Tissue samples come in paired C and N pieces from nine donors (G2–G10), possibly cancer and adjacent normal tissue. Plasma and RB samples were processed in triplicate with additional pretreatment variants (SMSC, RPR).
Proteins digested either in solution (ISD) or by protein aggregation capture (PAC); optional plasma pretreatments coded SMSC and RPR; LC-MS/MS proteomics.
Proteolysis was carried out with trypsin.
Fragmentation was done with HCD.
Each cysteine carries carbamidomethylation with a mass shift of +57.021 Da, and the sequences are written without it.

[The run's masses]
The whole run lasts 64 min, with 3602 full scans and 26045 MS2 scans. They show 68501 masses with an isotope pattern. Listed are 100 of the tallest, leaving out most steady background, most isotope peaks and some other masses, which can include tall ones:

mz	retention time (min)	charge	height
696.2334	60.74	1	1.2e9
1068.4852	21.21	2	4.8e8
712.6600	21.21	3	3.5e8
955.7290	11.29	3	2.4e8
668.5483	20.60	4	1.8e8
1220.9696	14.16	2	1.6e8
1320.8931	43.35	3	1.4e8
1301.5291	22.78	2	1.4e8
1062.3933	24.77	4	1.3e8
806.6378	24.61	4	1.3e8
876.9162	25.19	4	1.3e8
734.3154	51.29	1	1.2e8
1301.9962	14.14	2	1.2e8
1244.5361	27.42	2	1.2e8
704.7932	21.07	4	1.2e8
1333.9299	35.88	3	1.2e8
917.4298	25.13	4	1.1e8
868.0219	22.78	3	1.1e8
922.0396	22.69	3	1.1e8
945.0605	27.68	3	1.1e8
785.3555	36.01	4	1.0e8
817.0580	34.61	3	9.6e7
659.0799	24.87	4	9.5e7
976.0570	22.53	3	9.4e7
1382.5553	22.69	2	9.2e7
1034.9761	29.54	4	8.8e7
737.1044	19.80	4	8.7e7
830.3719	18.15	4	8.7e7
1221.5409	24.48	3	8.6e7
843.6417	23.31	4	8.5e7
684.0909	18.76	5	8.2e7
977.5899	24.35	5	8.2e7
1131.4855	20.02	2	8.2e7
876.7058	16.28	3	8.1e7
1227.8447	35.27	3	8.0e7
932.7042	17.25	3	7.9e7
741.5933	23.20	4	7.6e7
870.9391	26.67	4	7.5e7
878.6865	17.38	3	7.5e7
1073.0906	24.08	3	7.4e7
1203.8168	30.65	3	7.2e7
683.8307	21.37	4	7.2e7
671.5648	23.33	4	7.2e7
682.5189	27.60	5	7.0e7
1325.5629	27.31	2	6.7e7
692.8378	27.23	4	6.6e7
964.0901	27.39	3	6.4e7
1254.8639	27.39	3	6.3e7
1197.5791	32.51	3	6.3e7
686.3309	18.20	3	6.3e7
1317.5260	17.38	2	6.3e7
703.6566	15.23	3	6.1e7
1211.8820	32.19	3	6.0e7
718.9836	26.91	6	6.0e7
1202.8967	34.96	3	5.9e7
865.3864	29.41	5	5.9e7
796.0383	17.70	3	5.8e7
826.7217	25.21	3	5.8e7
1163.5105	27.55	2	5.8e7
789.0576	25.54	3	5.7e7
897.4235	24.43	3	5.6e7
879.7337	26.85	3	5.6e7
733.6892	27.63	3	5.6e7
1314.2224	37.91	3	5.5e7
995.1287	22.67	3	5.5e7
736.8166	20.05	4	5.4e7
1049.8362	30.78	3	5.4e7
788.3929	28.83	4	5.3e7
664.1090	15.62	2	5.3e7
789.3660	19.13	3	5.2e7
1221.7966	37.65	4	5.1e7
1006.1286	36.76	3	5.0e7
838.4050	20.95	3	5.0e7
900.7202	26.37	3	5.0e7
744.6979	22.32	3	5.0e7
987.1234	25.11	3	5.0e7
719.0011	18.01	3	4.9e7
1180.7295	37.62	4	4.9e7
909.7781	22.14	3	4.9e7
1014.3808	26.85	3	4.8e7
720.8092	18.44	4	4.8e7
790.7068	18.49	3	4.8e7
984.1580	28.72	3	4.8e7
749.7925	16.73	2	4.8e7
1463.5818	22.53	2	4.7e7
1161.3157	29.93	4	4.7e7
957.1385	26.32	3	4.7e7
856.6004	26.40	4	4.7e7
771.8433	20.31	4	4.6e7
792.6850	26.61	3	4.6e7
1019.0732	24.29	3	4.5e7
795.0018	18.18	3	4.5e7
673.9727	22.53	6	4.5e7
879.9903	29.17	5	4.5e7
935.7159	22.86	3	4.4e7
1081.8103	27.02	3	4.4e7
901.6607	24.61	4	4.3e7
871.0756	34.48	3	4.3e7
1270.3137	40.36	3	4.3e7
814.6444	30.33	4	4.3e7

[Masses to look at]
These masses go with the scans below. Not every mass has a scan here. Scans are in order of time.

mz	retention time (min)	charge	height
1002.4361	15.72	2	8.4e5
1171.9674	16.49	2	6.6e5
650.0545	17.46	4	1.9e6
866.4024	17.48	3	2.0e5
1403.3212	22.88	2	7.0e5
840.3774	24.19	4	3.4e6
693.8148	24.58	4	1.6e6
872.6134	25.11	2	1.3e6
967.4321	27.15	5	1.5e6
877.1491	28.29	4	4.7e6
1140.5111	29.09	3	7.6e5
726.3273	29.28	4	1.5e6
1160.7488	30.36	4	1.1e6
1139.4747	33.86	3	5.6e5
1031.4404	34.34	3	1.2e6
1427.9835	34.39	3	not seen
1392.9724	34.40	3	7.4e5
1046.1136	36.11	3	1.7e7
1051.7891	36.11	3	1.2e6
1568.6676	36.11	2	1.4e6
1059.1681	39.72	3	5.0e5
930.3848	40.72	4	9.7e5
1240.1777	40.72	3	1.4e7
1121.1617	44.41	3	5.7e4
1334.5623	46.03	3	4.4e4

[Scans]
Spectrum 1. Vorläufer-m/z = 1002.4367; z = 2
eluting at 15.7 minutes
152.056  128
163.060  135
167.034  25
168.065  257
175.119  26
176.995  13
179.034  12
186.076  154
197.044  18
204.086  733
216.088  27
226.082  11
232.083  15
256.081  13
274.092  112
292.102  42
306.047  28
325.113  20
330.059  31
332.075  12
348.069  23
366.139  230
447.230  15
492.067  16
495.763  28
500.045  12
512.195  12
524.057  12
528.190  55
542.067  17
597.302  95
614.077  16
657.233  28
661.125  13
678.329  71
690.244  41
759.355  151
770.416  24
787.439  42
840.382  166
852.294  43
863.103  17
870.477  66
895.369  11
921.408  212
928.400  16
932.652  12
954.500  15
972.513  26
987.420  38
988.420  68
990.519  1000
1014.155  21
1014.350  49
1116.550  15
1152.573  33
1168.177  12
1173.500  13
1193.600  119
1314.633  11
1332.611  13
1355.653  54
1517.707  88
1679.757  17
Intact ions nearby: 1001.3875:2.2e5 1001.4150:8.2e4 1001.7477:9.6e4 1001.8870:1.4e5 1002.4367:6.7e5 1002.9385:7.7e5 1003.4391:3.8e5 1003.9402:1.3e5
Matches:
  LLNGSQR, glycosylated (about 1216 Da of glycan, composition uncertain): 90%
Peak identities: 175.119 is y1 +R | 447.230 is y4 +GSQ | 168.065 is HexNAc-2H2O | 186.076 is HexNAc-H2O | 204.086 is HexNAc | 366.139 is HexHexNAc | 495.763 is Y1++ | 528.190 is Hex2HexNAc | 597.302 is Y2++ | 678.329 is Y3++ | 759.355 is Y4++ | 787.439 is Y0 | 840.382 is Y5++ | 990.519 is Y1 | 1193.600 is Y2 | 1355.653 is Y3 | 1517.707 is Y4 | 1679.757 is Y5

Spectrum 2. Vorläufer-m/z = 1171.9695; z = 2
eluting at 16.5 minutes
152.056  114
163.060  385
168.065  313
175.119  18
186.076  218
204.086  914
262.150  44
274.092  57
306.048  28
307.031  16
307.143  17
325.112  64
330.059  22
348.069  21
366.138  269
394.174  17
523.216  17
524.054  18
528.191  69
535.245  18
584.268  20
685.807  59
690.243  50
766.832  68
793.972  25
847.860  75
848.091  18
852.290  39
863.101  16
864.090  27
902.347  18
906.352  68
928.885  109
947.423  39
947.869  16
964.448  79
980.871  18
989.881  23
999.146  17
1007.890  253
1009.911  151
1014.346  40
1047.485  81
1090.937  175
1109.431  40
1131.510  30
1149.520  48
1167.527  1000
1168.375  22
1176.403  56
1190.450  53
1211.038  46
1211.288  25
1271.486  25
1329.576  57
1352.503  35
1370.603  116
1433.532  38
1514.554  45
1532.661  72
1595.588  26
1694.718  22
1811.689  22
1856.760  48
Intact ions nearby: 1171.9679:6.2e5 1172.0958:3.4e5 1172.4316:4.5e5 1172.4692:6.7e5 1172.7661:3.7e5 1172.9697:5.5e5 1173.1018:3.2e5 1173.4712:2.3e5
Matches:
  ALMNGSESR plus an N-glycan near 1378 Da; its composition is open: 90%
Peak identities: 175.119 is y1 +R | 262.150 is y2 +S | 535.245 is y5 +GSE | 168.065 is HexNAc-2H2O | 186.076 is HexNAc-H2O | 204.086 is HexNAc | 366.138 is HexHexNAc | 528.191 is Hex2HexNAc | 584.268 is Y1++ | 685.807 is Y2++ | 766.832 is Y3++ | 847.860 is Y4++ | 928.885 is Y5++ | 964.448 is Y0 | 1167.527 is Y1 | 1370.603 is Y2 | 1532.661 is Y3 | 1694.718 is Y4 | 1856.760 is Y5

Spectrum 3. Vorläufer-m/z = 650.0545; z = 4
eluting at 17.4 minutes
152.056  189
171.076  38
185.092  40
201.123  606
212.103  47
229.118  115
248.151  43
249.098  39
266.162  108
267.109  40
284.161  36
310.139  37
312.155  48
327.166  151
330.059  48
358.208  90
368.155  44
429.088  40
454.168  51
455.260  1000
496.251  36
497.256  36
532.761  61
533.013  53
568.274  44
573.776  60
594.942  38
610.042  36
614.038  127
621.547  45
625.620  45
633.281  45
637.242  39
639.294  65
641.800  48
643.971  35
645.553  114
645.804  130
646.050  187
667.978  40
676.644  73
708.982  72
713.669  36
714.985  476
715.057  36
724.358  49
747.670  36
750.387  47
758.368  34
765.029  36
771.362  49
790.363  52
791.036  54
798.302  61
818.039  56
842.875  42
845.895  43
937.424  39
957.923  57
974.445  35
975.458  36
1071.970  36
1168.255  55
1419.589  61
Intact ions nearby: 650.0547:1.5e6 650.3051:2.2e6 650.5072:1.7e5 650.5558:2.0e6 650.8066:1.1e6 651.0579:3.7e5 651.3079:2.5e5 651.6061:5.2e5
Matches:
  DLTEHKPSVSNHTQDHSNDPPNK: 90%
Peak identities: 358.208 is y3 +PNK | 455.260 is y4 +P | 771.362 is y7 +SND | 937.424 is y17++ | 667.978 is y18+++ +K | 713.669 is y19+++ +H | 790.363 is y21+++ +TE | 229.118 is b2 +DL | 724.358 is b6 | 676.644 is b18+++ | 1071.970 is b19++ +D | 714.985 is b19+++ | 312.155 is b3-H2O | 201.123 is a2 | 645.553 is prec-H2O++++ | 185.092 is int PS | 212.103 is int PN | 249.098 is int EH-H2O | 266.162 is int HK | 267.109 is int EH | 284.161 is int PSV | 310.139 is int DPP | 368.155 is int TEH | 454.168 is int DHSN | 496.251 is int TEHK | 645.804 is prec-H2O++++ 13C | 646.050 is prec-H2O++++ 13C2

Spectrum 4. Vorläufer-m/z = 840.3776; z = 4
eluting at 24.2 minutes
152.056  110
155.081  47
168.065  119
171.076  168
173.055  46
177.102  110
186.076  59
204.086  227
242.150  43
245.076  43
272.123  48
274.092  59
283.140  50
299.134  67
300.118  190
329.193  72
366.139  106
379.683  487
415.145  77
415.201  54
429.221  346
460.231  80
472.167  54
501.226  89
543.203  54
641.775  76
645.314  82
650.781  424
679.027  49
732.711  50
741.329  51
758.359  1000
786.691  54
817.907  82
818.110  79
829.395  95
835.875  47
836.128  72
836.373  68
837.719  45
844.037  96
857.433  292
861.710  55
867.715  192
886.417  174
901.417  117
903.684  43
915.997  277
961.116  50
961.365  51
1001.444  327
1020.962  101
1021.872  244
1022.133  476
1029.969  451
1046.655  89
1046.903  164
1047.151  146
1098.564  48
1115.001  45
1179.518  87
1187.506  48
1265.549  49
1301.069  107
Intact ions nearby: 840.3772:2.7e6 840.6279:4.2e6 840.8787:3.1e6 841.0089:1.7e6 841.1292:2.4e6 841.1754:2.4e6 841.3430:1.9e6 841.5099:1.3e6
Matches: no reliable match

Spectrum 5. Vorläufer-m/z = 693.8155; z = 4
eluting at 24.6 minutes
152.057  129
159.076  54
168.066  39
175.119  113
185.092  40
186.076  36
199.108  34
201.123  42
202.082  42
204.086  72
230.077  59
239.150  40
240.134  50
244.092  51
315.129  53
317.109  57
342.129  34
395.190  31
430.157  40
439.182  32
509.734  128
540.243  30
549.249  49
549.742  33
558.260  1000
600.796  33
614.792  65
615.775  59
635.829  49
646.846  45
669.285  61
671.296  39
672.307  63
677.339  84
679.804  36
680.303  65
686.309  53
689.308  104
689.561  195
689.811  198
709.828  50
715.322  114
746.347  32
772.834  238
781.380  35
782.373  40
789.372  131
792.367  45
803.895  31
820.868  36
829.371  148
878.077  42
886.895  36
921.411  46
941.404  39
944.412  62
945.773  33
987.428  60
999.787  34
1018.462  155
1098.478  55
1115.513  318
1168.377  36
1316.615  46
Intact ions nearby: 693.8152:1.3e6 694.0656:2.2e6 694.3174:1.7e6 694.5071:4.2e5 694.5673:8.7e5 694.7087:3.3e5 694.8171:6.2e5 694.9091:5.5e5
Matches:
  QKDGQELSNDLDAQDPPEDMKQDR: 99%
Peak identities: 175.119 is y1 +R | 677.339 is y5 | 792.367 is y6 +D | 921.411 is y7 +E | 1018.462 is y8 +P | 509.734 is y8++ | 615.775 is y10++ +DP | 679.804 is y11++ +Q | 715.322 is y12++ +A | 772.834 is y13++ +D | 886.895 is y15++ +DL | 987.428 is y17++ +SN | 686.309 is b6 | 614.792 is b11++ | 672.307 is b12++ +D | 829.371 is b15++ +AQD | 671.296 is y11-NH3++ | 239.150 is b2-H2O | 240.134 is b2-NH3 | 540.243 is b5-NH3 | 669.285 is b6-NH3 | 781.380 is b7-H2O | 782.373 is b7-NH3 | 1098.478 is b10-NH3 | 549.249 is b10-H2O++ | 549.742 is b10-NH3++ | 689.308 is prec-H2O++++ | 689.561 is prec-NH3++++ | 201.123 is int LS | 202.082 is int SN | 230.077 is int ND | 244.092 is int QD | 315.129 is int GQE | 317.109 is int SND | 342.129 is int PED | 430.157 is int DGQE | 439.182 is int DPPE | 689.811 is prec-NH3++++ 13C

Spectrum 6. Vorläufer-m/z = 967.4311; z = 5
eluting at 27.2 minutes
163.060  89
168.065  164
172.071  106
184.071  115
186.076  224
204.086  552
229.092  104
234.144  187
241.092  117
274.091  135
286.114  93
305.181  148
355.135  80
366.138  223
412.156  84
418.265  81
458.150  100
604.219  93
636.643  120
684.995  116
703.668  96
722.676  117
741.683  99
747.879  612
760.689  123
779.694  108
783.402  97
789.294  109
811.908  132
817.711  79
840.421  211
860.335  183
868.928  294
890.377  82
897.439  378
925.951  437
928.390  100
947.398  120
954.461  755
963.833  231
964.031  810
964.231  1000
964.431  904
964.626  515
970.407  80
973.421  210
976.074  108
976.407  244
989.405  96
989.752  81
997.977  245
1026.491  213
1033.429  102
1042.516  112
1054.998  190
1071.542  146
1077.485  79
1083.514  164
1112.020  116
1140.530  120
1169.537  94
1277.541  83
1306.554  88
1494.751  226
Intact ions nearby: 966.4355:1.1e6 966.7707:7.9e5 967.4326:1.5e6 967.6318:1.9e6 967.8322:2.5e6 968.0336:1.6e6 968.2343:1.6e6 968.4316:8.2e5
Matches: no reliable match

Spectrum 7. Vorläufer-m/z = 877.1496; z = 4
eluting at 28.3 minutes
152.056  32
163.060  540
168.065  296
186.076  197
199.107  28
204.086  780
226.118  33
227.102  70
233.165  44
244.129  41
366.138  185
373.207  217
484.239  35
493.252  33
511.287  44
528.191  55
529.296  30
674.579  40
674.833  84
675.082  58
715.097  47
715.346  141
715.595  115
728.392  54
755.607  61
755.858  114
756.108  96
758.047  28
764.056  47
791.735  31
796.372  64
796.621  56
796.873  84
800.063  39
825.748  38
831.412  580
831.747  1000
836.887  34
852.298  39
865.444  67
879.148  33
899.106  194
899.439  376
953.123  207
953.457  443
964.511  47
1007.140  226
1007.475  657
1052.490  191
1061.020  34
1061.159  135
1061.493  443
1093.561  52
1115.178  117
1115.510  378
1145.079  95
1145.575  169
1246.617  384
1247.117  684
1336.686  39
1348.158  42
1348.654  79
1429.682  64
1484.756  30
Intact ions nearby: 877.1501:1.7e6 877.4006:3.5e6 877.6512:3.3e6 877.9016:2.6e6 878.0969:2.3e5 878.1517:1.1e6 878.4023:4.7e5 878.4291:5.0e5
Matches:
  IFDKN[+1216.4229]STFGSVEVHNLQPEK: 90%
Peak identities: 373.207 is y3 +PEK | 728.392 is y6 +NLQ | 865.444 is y7 +H | 964.511 is y8 +V | 1093.561 is y9 +E | 1336.686 is y12 +GSV | 953.457 is b8 | 484.239 is y4-NH3 | 244.129 is b4-NH3++ | 233.165 is a2 | 168.065 is HexNAc-2H2O | 186.076 is HexNAc-H2O | 204.086 is HexNAc | 366.138 is HexHexNAc | 528.191 is Hex2HexNAc | 674.579 is Y2++++ | 715.097 is Y3++++ | 755.607 is Y4++++ | 831.412 is Y1+++ | 899.106 is Y2+++ | 953.123 is Y3+++ | 1007.140 is Y4+++ | 1061.159 is Y5+++ | 1145.079 is Y0++ | 1246.617 is Y1++ | 1348.158 is Y2++ | 199.107 is int PE-CO | 226.118 is int QP | 227.102 is int PE | 493.252 is int HNLQ | 674.833 is Y2++++ 13C | 675.082 is Y2++++ 13C2 | 715.346 is Y3++++ 13C | 715.595 is Y3++++ 13C2 | 755.858 is Y4++++ 13C | 756.108 is Y4++++ 13C2 | 831.747 is Y1+++ 13C | 899.439 is Y2+++ 13C | 1007.475 is Y4+++ 13C | 1061.493 is Y5+++ 13C | 1145.575 is Y0++ 13C | 1247.117 is Y1++ 13C | 1348.654 is Y2++ 13C

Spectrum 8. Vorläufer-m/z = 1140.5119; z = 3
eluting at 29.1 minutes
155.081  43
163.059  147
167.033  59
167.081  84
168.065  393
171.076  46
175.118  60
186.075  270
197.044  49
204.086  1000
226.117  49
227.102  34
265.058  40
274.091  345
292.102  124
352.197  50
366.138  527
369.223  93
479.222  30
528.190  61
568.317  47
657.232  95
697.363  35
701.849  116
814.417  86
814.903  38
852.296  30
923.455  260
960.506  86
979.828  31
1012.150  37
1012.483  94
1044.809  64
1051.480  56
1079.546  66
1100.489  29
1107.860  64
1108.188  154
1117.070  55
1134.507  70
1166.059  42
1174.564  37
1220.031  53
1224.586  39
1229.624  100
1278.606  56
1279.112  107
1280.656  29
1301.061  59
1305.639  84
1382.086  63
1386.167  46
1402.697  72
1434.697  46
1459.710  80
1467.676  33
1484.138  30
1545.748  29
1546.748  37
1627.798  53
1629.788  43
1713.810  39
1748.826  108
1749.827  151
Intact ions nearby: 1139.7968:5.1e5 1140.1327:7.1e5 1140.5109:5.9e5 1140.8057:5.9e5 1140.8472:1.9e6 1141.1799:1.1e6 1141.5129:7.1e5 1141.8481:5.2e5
Matches:
  GTEPS[+79.9663]PGGTPQPSRPVS[+79.9663]PAGPPEGVPEEAQPPR: 60%
  GTEPS[+79.9663]PGGTPQPS[+79.9663]RPVSPAGPPEGVPEEAQPPR: 10%
  GT[+79.9663]EPSPGGTPQPSRPVS[+79.9663]PAGPPEGVPEEAQPPR: 10%
Peak identities (first sequence): 175.118 is y1 +R | 369.223 is y3 +PP | 568.317 is y5 +AQ | 697.363 is y6 +E | 923.455 is y8 +PE | 1079.546 is y10 +GV | 1305.639 is y12 +PE | 1402.697 is y13 +P | 701.849 is y13++ | 1459.710 is y14 +G | 1627.798 is y16 +PA | 814.417 is y16++ | 1166.059 is y22++ | 1278.606 is y24++ +PQ | 1386.167 is y27++ +GGT | 1434.697 is y28++ +P | 1044.809 is y30+++ +PS[+79.9663] | 352.197 is y3-NH3 | 1117.070 is y22-H3PO4++ | 1229.624 is y24-H3PO4++ | 1107.860 is prec-H3PO4+++ | 1134.507 is prec-H2O+++ | 226.117 is int PAG | 1108.188 is prec-H3PO4+++ 13C | 1279.112 is y24++ 13C

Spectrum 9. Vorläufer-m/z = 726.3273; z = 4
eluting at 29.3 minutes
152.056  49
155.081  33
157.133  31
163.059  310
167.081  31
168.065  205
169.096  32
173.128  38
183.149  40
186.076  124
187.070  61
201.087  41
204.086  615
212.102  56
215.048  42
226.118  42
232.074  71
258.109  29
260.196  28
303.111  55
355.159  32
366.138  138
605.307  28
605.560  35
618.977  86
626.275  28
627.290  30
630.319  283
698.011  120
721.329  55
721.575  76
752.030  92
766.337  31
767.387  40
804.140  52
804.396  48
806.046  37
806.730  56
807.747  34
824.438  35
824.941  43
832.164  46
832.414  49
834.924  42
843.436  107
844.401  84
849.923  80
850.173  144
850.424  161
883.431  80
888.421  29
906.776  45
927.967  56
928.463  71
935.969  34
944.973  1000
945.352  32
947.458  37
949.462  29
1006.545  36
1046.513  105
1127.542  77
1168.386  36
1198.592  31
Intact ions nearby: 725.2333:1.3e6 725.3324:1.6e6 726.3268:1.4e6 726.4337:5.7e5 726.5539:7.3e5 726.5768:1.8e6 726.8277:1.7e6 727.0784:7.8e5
Matches: unidentified

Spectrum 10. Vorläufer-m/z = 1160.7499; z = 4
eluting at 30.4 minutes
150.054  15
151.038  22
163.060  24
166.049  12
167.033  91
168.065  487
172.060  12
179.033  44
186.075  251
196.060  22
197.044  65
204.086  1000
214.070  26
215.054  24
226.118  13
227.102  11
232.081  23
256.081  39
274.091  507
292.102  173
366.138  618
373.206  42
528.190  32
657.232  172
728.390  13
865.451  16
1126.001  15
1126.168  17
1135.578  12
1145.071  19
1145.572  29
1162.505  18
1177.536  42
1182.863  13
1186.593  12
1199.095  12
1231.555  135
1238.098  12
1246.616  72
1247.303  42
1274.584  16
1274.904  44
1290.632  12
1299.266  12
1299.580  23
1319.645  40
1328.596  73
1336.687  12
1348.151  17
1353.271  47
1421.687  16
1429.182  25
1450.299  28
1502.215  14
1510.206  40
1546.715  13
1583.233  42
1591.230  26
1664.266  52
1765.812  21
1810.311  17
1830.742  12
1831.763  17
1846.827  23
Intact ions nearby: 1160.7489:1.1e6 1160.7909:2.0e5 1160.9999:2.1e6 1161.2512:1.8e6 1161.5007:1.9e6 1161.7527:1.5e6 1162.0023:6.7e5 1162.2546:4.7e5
Matches:
  IFDKN[+2350.8304]STFGSVEVHNLQPEK: 90%
Peak identities: 373.206 is y3 +PEK | 728.390 is y6 +NLQ | 865.451 is y7 +H | 1336.687 is y12 | 1319.645 is y12-NH3 | 168.065 is HexNAc-2H2O | 186.075 is HexNAc-H2O | 204.086 is HexNAc | 274.091 is NeuAc-H2O | 292.102 is NeuAc | 366.138 is HexHexNAc | 528.190 is Hex2HexNAc | 657.232 is HexHexNAcNeuAc | 1145.071 is Y0++ | 1246.616 is Y1++ | 1348.151 is Y2++ | 1429.182 is Y3++ | 1510.206 is Y4++ | 1591.230 is Y5++ | 226.118 is int QP | 227.102 is int PE | 1145.572 is Y0++ 13C

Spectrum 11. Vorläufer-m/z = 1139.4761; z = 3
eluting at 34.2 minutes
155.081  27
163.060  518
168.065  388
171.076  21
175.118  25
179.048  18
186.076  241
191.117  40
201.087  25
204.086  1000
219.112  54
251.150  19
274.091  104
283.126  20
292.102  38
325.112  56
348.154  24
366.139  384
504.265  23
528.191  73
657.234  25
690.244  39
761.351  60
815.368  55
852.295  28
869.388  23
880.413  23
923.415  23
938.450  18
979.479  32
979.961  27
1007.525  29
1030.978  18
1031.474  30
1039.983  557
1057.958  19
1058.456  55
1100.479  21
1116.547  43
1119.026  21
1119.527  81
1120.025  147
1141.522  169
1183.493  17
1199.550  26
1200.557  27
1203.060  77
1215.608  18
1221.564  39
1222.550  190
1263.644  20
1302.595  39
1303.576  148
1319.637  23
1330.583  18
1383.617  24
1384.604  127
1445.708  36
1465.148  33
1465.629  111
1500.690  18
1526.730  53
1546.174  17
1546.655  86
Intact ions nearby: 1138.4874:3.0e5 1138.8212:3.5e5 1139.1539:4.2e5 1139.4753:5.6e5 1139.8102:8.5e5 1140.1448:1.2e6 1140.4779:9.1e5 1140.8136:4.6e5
Matches:
  FAEAACDVVHVMLNGSR carrying about 1541 Da of N-glycan of unsettled composition: 90%
Peak identities: 175.118 is y1 +R | 219.112 is b2 +FA | 348.154 is b3 +E | 1100.479 is b10 | 1199.550 is b11 +V | 1330.583 is b12 +M | 191.117 is a2 | 1302.595 is a12 | 168.065 is HexNAc-2H2O | 186.076 is HexNAc-H2O | 204.086 is HexNAc | 366.139 is HexHexNAc | 528.191 is Hex2HexNAc | 761.351 is Y2+++ | 815.368 is Y3+++ | 869.388 is Y4+++ | 938.450 is Y0++ | 1039.983 is Y1++ | 1141.522 is Y2++ | 1222.550 is Y3++ | 1303.576 is Y4++ | 1384.604 is Y5++ | 201.087 is int AE | 1200.557 is b11 13C

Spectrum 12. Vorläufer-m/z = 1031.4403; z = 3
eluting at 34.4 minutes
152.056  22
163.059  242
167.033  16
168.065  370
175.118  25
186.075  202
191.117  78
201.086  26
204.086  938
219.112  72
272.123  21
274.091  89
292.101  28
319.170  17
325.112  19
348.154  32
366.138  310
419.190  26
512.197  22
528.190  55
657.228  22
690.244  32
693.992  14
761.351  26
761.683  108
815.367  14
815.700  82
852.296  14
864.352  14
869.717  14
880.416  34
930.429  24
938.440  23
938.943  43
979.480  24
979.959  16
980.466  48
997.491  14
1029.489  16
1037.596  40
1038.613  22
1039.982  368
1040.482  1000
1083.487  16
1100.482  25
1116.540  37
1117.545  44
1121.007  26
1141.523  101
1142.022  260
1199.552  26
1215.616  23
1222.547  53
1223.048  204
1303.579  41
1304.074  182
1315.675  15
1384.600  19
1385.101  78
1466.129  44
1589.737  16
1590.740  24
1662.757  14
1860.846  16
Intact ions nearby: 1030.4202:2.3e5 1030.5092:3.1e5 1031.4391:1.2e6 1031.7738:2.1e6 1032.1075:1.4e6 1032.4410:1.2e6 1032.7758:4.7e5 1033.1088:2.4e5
Matches:
  FAEAACDVVHVMLNGSR carrying about 1216 Da of N-glycan of unsettled composition: 90%
Peak identities: 175.118 is y1 +R | 319.170 is y3 +GS | 219.112 is b2 +FA | 348.154 is b3 +E | 419.190 is b4 +A | 864.352 is b8 | 1100.482 is b10 +VH | 1199.552 is b11 +V | 191.117 is a2 | 168.065 is HexNAc-2H2O | 186.075 is HexNAc-H2O | 204.086 is HexNAc | 366.138 is HexHexNAc | 528.190 is Hex2HexNAc | 761.351 is Y2+++ | 815.367 is Y3+++ | 938.440 is Y0++ | 1039.982 is Y1++ | 1141.523 is Y2++ | 1222.547 is Y3++ | 1303.579 is Y4++ | 1384.600 is Y5++ | 201.086 is int AE | 272.123 is int AEA | 938.943 is Y0++ 13C | 1142.022 is Y2++ 13C

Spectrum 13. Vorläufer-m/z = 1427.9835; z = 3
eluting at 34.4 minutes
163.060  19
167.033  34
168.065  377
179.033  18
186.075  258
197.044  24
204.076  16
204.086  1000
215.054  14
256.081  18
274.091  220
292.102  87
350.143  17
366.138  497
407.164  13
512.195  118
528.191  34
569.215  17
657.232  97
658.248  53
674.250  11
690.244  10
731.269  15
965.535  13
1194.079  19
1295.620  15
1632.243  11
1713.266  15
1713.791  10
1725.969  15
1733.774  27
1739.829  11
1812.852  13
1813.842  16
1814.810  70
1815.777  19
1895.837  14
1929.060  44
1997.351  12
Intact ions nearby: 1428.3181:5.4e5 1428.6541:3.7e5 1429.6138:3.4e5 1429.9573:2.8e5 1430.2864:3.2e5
Matches: no confident match

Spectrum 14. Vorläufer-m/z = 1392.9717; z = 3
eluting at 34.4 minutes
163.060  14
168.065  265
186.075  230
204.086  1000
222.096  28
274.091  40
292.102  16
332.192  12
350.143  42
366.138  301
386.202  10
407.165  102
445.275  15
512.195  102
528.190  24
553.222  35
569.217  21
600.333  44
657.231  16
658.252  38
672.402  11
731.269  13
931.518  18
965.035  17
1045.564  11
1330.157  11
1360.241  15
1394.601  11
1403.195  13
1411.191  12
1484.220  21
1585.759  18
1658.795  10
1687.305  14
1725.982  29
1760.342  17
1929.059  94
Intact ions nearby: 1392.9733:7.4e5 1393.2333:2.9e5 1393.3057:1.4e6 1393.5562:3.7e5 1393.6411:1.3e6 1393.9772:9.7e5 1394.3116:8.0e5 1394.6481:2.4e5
Matches:
  GLNIALVNGTTGAVLGQK with an N-glycan of about 2450 Da, composition not settled, taking the precursor as the M+1 isotope peak: 90%
Peak identities: 332.192 is y3 +GQK | 445.275 is y4 +L | 672.402 is y7 +GAV | 931.518 is y10 +GTT | 1045.564 is y11 +N | 168.065 is HexNAc-2H2O | 186.075 is HexNAc-H2O | 204.086 is HexNAc | 274.091 is NeuAc-H2O | 292.102 is NeuAc | 366.138 is HexHexNAc | 512.195 is HexHexNAcFuc | 528.190 is Hex2HexNAc | 657.231 is HexHexNAcNeuAc | 965.035 is Y1++ | 1725.982 is Y0 | 1929.059 is Y1

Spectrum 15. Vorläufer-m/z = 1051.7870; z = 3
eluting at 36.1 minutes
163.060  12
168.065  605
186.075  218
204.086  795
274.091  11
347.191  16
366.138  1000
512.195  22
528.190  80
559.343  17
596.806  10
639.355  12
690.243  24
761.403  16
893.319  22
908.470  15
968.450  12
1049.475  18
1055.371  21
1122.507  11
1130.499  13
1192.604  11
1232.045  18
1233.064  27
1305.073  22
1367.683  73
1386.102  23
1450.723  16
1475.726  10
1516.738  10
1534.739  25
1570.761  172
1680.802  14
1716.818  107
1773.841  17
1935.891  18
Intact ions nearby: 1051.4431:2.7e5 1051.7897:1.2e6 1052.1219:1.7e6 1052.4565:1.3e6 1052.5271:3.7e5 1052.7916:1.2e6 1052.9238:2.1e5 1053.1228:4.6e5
Matches:
  NMTLFSDLVAEK plus an N-glycan near 1785 Da; its composition is open, taking the precursor as the M+1 isotope peak: 90%
Peak identities: 347.191 is y3 +AEK | 559.343 is y5 +LV | 761.403 is y7 +SD | 908.470 is y8 +F | 168.065 is HexNAc-2H2O | 186.075 is HexNAc-H2O | 204.086 is HexNAc | 366.138 is HexHexNAc | 528.190 is Hex2HexNAc | 968.450 is Y3++ | 1049.475 is Y4++ | 1130.499 is Y5++ | 1367.683 is Y0 | 1570.761 is Y1 | 1773.841 is Y2 | 1935.891 is Y3

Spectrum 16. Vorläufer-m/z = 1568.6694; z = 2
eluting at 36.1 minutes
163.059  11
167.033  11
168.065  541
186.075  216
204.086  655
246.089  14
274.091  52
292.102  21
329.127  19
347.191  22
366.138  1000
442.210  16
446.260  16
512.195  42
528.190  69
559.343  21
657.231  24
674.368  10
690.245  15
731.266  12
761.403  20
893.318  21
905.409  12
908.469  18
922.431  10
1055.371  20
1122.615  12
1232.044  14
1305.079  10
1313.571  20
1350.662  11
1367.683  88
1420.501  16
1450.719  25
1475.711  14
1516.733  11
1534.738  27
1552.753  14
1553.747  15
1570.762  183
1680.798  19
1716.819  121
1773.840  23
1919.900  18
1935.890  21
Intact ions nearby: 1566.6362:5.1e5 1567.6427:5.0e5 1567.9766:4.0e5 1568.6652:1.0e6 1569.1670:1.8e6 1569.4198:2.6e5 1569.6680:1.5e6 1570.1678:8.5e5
Matches:
  NMTLFSDLVAEK plus an N-glycan near 1769 Da; its composition is open: 90%
Peak identities: 347.191 is y3 +AEK | 446.260 is y4 +V | 559.343 is y5 +L | 674.368 is y6 +D | 761.403 is y7 +S | 908.469 is y8 +F | 246.089 is b2 +NM | 922.431 is b8 | 329.127 is b3-H2O | 442.210 is b4-H2O | 905.409 is b8-NH3 | 168.065 is HexNAc-2H2O | 186.075 is HexNAc-H2O | 204.086 is HexNAc | 366.138 is HexHexNAc | 512.195 is HexHexNAcFuc | 528.190 is Hex2HexNAc | 1367.683 is Y0 | 1570.762 is Y1 | 1716.819 is Y1+Fuc | 1773.840 is Y2 | 1919.900 is Y2+Fuc | 1935.890 is Y3

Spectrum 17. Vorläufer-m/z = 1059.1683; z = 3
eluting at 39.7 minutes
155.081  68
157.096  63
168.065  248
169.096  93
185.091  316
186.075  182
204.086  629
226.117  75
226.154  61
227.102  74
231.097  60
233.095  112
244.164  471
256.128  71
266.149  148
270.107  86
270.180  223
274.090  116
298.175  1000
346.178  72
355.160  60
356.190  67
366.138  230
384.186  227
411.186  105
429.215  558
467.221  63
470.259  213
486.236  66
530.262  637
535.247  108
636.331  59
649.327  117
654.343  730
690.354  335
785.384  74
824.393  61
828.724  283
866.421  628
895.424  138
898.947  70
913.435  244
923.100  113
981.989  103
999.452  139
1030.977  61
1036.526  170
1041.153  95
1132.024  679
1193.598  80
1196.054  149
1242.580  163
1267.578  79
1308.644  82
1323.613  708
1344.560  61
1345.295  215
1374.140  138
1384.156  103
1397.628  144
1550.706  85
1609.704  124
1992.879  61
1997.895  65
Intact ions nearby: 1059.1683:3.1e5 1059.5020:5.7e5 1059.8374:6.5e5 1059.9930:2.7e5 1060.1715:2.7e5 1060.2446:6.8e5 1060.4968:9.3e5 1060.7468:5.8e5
Matches:
  [+42.0106]-AALMTPGTGAPPAPGDFSGEGSQGLPDPSPEPK: 90%
Peak identities: 244.164 is y2 +PK | 470.259 is y4 +PE | 654.343 is y6 +PS | 866.421 is y8 +PD | 1036.526 is y10 +GL | 1308.644 is y13 +GSQ | 1997.895 is y20 | 999.452 is y20++ | 1132.024 is y23++ +PPA | 1196.054 is y25++ +GA | 1323.613 is y28++ +PGT | 1374.140 is y29++ +T | 185.091 is b2 +[+42.0106]-AA | 298.175 is b3 +L | 429.215 is b4 +M | 530.262 is b5 +T | 785.384 is b8 +PGT | 913.435 is b10 +GA | 226.154 is y2-H2O | 636.331 is y6-H2O | 824.393 is b9-H2O | 895.424 is b10-H2O | 157.096 is a2 | 270.180 is a3 | 155.081 is int PG | 169.096 is int AP | 226.117 is int GAP | 227.102 is int PE | 233.095 is int MT | 256.128 is int TPG | 266.149 is int APP | 270.107 is int PGD | 346.178 is int LMT | 384.186 is int PGTGA | 411.186 is int PSPE | 535.247 is int PPAPGD

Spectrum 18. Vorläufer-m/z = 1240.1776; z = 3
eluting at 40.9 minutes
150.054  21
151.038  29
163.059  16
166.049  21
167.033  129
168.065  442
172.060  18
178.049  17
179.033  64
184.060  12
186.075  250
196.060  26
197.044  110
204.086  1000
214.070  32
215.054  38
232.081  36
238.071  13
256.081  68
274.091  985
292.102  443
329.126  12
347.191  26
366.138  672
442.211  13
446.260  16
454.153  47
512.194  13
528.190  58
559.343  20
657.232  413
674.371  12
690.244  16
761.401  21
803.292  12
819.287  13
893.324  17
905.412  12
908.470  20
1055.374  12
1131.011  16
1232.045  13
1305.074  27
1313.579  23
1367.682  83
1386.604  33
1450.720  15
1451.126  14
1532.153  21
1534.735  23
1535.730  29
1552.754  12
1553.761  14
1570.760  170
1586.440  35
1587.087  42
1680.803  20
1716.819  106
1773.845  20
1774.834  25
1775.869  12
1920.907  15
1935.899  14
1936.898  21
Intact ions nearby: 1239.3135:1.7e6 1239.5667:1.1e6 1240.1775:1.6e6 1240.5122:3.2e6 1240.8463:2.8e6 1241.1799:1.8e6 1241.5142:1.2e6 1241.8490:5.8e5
Matches:
  N[+2350.8304]MTLFSDLVAEK: 90%
Peak identities: 347.191 is y3 +AEK | 446.260 is y4 +V | 559.343 is y5 +L | 674.371 is y6 +D | 761.401 is y7 +S | 908.470 is y8 +F | 329.126 is b3-H2O | 442.211 is b4-H2O | 905.412 is b8-NH3 | 168.065 is HexNAc-2H2O | 186.075 is HexNAc-H2O | 204.086 is HexNAc | 274.091 is NeuAc-H2O | 292.102 is NeuAc | 366.138 is HexHexNAc | 512.194 is HexHexNAcFuc | 528.190 is Hex2HexNAc | 657.232 is HexHexNAcNeuAc | 1367.682 is Y0 | 1570.760 is Y1 | 1716.819 is Y1+Fuc | 1773.845 is Y2 | 1935.899 is Y3 | 1774.834 is Y2 13C | 1936.898 is Y3 13C

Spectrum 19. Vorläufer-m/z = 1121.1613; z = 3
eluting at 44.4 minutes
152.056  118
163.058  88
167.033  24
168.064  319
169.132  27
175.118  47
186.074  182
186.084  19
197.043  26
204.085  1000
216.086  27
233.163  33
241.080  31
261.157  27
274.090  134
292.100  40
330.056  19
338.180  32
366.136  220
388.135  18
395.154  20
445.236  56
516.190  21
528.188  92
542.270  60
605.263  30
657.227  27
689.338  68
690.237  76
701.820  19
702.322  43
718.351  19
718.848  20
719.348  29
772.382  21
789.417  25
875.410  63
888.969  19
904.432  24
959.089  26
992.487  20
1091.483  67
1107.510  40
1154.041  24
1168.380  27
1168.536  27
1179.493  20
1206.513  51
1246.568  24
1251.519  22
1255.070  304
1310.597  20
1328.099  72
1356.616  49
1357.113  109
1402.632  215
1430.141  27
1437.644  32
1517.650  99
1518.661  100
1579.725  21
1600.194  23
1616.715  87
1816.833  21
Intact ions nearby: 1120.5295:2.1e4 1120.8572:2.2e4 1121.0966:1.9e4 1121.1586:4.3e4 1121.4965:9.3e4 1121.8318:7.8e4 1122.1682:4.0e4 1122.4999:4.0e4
Matches:
  FLNDSIVDPVDSEWFGFYR plus an N-glycan near 1054 Da; its composition is open, taking the precursor as the M+1 isotope peak: 90%
Peak identities: 175.118 is y1 +R | 338.180 is y2 +Y | 542.270 is y4 +GF | 689.338 is y5 +F | 875.410 is y6 +W | 1091.483 is y8 +SE | 1206.513 is y9 +D | 1402.632 is y11 +PV | 701.820 is y11++ | 1517.650 is y12 +D | 1616.715 is y13 +V | 1816.833 is y15 +SI | 261.157 is b2 +FL | 789.417 is b7 | 904.432 is b8 +D | 772.382 is b7-NH3 | 233.163 is a2 | 168.064 is HexNAc-2H2O | 186.074 is HexNAc-H2O | 204.085 is HexNAc | 366.136 is HexHexNAc | 528.188 is Hex2HexNAc | 1255.070 is Y1++ | 1356.616 is Y2++ | 1437.644 is Y3++ | 1518.661 is Y4++ | 1357.113 is Y2++ 13C

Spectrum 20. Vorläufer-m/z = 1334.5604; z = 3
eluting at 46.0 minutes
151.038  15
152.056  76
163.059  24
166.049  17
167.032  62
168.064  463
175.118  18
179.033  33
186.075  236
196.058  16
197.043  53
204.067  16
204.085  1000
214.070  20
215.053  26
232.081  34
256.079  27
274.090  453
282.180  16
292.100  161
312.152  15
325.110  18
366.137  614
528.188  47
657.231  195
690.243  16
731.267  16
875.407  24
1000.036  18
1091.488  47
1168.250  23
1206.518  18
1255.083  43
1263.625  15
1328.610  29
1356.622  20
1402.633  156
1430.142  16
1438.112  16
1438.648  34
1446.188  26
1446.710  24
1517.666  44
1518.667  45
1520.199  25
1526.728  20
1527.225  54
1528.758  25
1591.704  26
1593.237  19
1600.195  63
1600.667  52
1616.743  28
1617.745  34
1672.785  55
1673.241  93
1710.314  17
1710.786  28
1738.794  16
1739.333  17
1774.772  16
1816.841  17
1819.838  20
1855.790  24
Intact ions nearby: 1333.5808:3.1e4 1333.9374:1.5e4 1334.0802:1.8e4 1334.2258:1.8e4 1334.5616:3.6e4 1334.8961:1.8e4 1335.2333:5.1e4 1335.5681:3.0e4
Matches:
  FLN[+1694.6027]DSIVDPVDSEWFGFYR selected as M+1: 90%
Peak identities: 175.118 is y1 +R | 875.407 is y6 | 1091.488 is y8 +SE | 1206.518 is y9 +D | 1402.633 is y11 +PV | 1517.666 is y12 +D | 1616.743 is y13 +V | 1816.841 is y15 +SI | 1617.745 is b14 | 168.064 is HexNAc-2H2O | 186.075 is HexNAc-H2O | 204.085 is HexNAc | 274.090 is NeuAc-H2O | 292.100 is NeuAc | 366.137 is HexHexNAc | 528.188 is Hex2HexNAc | 657.231 is HexHexNAcNeuAc | 1255.083 is Y1++ | 1356.622 is Y2++ | 1518.667 is Y4++ | 312.152 is int VDP

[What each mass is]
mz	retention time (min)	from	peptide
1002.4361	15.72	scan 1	LLNGSQR carrying about 1216 Da of N-glycan of unsettled composition
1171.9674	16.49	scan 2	ALMNGSESR, glycosylated (about 1378 Da of glycan, composition uncertain)
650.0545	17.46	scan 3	DLTEHKPSVSNHTQDHSNDPPNK
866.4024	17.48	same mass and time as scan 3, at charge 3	DLTEHKPSVSNHTQDHSNDPPNK
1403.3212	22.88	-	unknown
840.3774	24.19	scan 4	unknown
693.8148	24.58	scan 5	QKDGQELSNDLDAQDPPEDMKQDR
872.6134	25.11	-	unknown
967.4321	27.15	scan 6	unknown
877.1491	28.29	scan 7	IFDKN[+1216.4229]STFGSVEVHNLQPEK
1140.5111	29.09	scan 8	GTEPS[+79.9663]PGGTPQPSRPVS[+79.9663]PAGPPEGVPEEAQPPR (uncertain)
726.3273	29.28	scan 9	unknown
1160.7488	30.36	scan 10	IFDKN[+2350.8304]STFGSVEVHNLQPEK
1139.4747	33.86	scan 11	FAEAACDVVHVMLNGSR carrying about 1541 Da of N-glycan of unsettled composition
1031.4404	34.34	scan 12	FAEAACDVVHVMLNGSR plus an N-glycan near 1216 Da; its composition is open
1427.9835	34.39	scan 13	unknown
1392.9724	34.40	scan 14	GLNIALVNGTTGAVLGQK with an N-glycan of about 2450 Da, composition not settled, taking the precursor as the M+1 isotope peak
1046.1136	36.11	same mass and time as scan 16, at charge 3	NMTLFSDLVAEK, glycosylated (about 1769 Da of glycan, composition uncertain)
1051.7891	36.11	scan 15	NMTLFSDLVAEK, glycosylated (about 1785 Da of glycan, composition uncertain), taking the precursor as the M+1 isotope peak
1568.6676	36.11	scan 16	NMTLFSDLVAEK with an N-glycan of about 1769 Da, composition not settled
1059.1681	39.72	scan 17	[+42.0106]-AALMTPGTGAPPAPGDFSGEGSQGLPDPSPEPK
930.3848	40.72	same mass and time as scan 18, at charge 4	N[+2350.8304]MTLFSDLVAEK
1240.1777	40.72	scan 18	N[+2350.8304]MTLFSDLVAEK
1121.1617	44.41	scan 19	FLNDSIVDPVDSEWFGFYR carrying about 1054 Da of N-glycan of unsettled composition, taking the precursor as the M+1 isotope peak
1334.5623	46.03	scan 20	FLN[+1694.6027]DSIVDPVDSEWFGFYR selected as M+1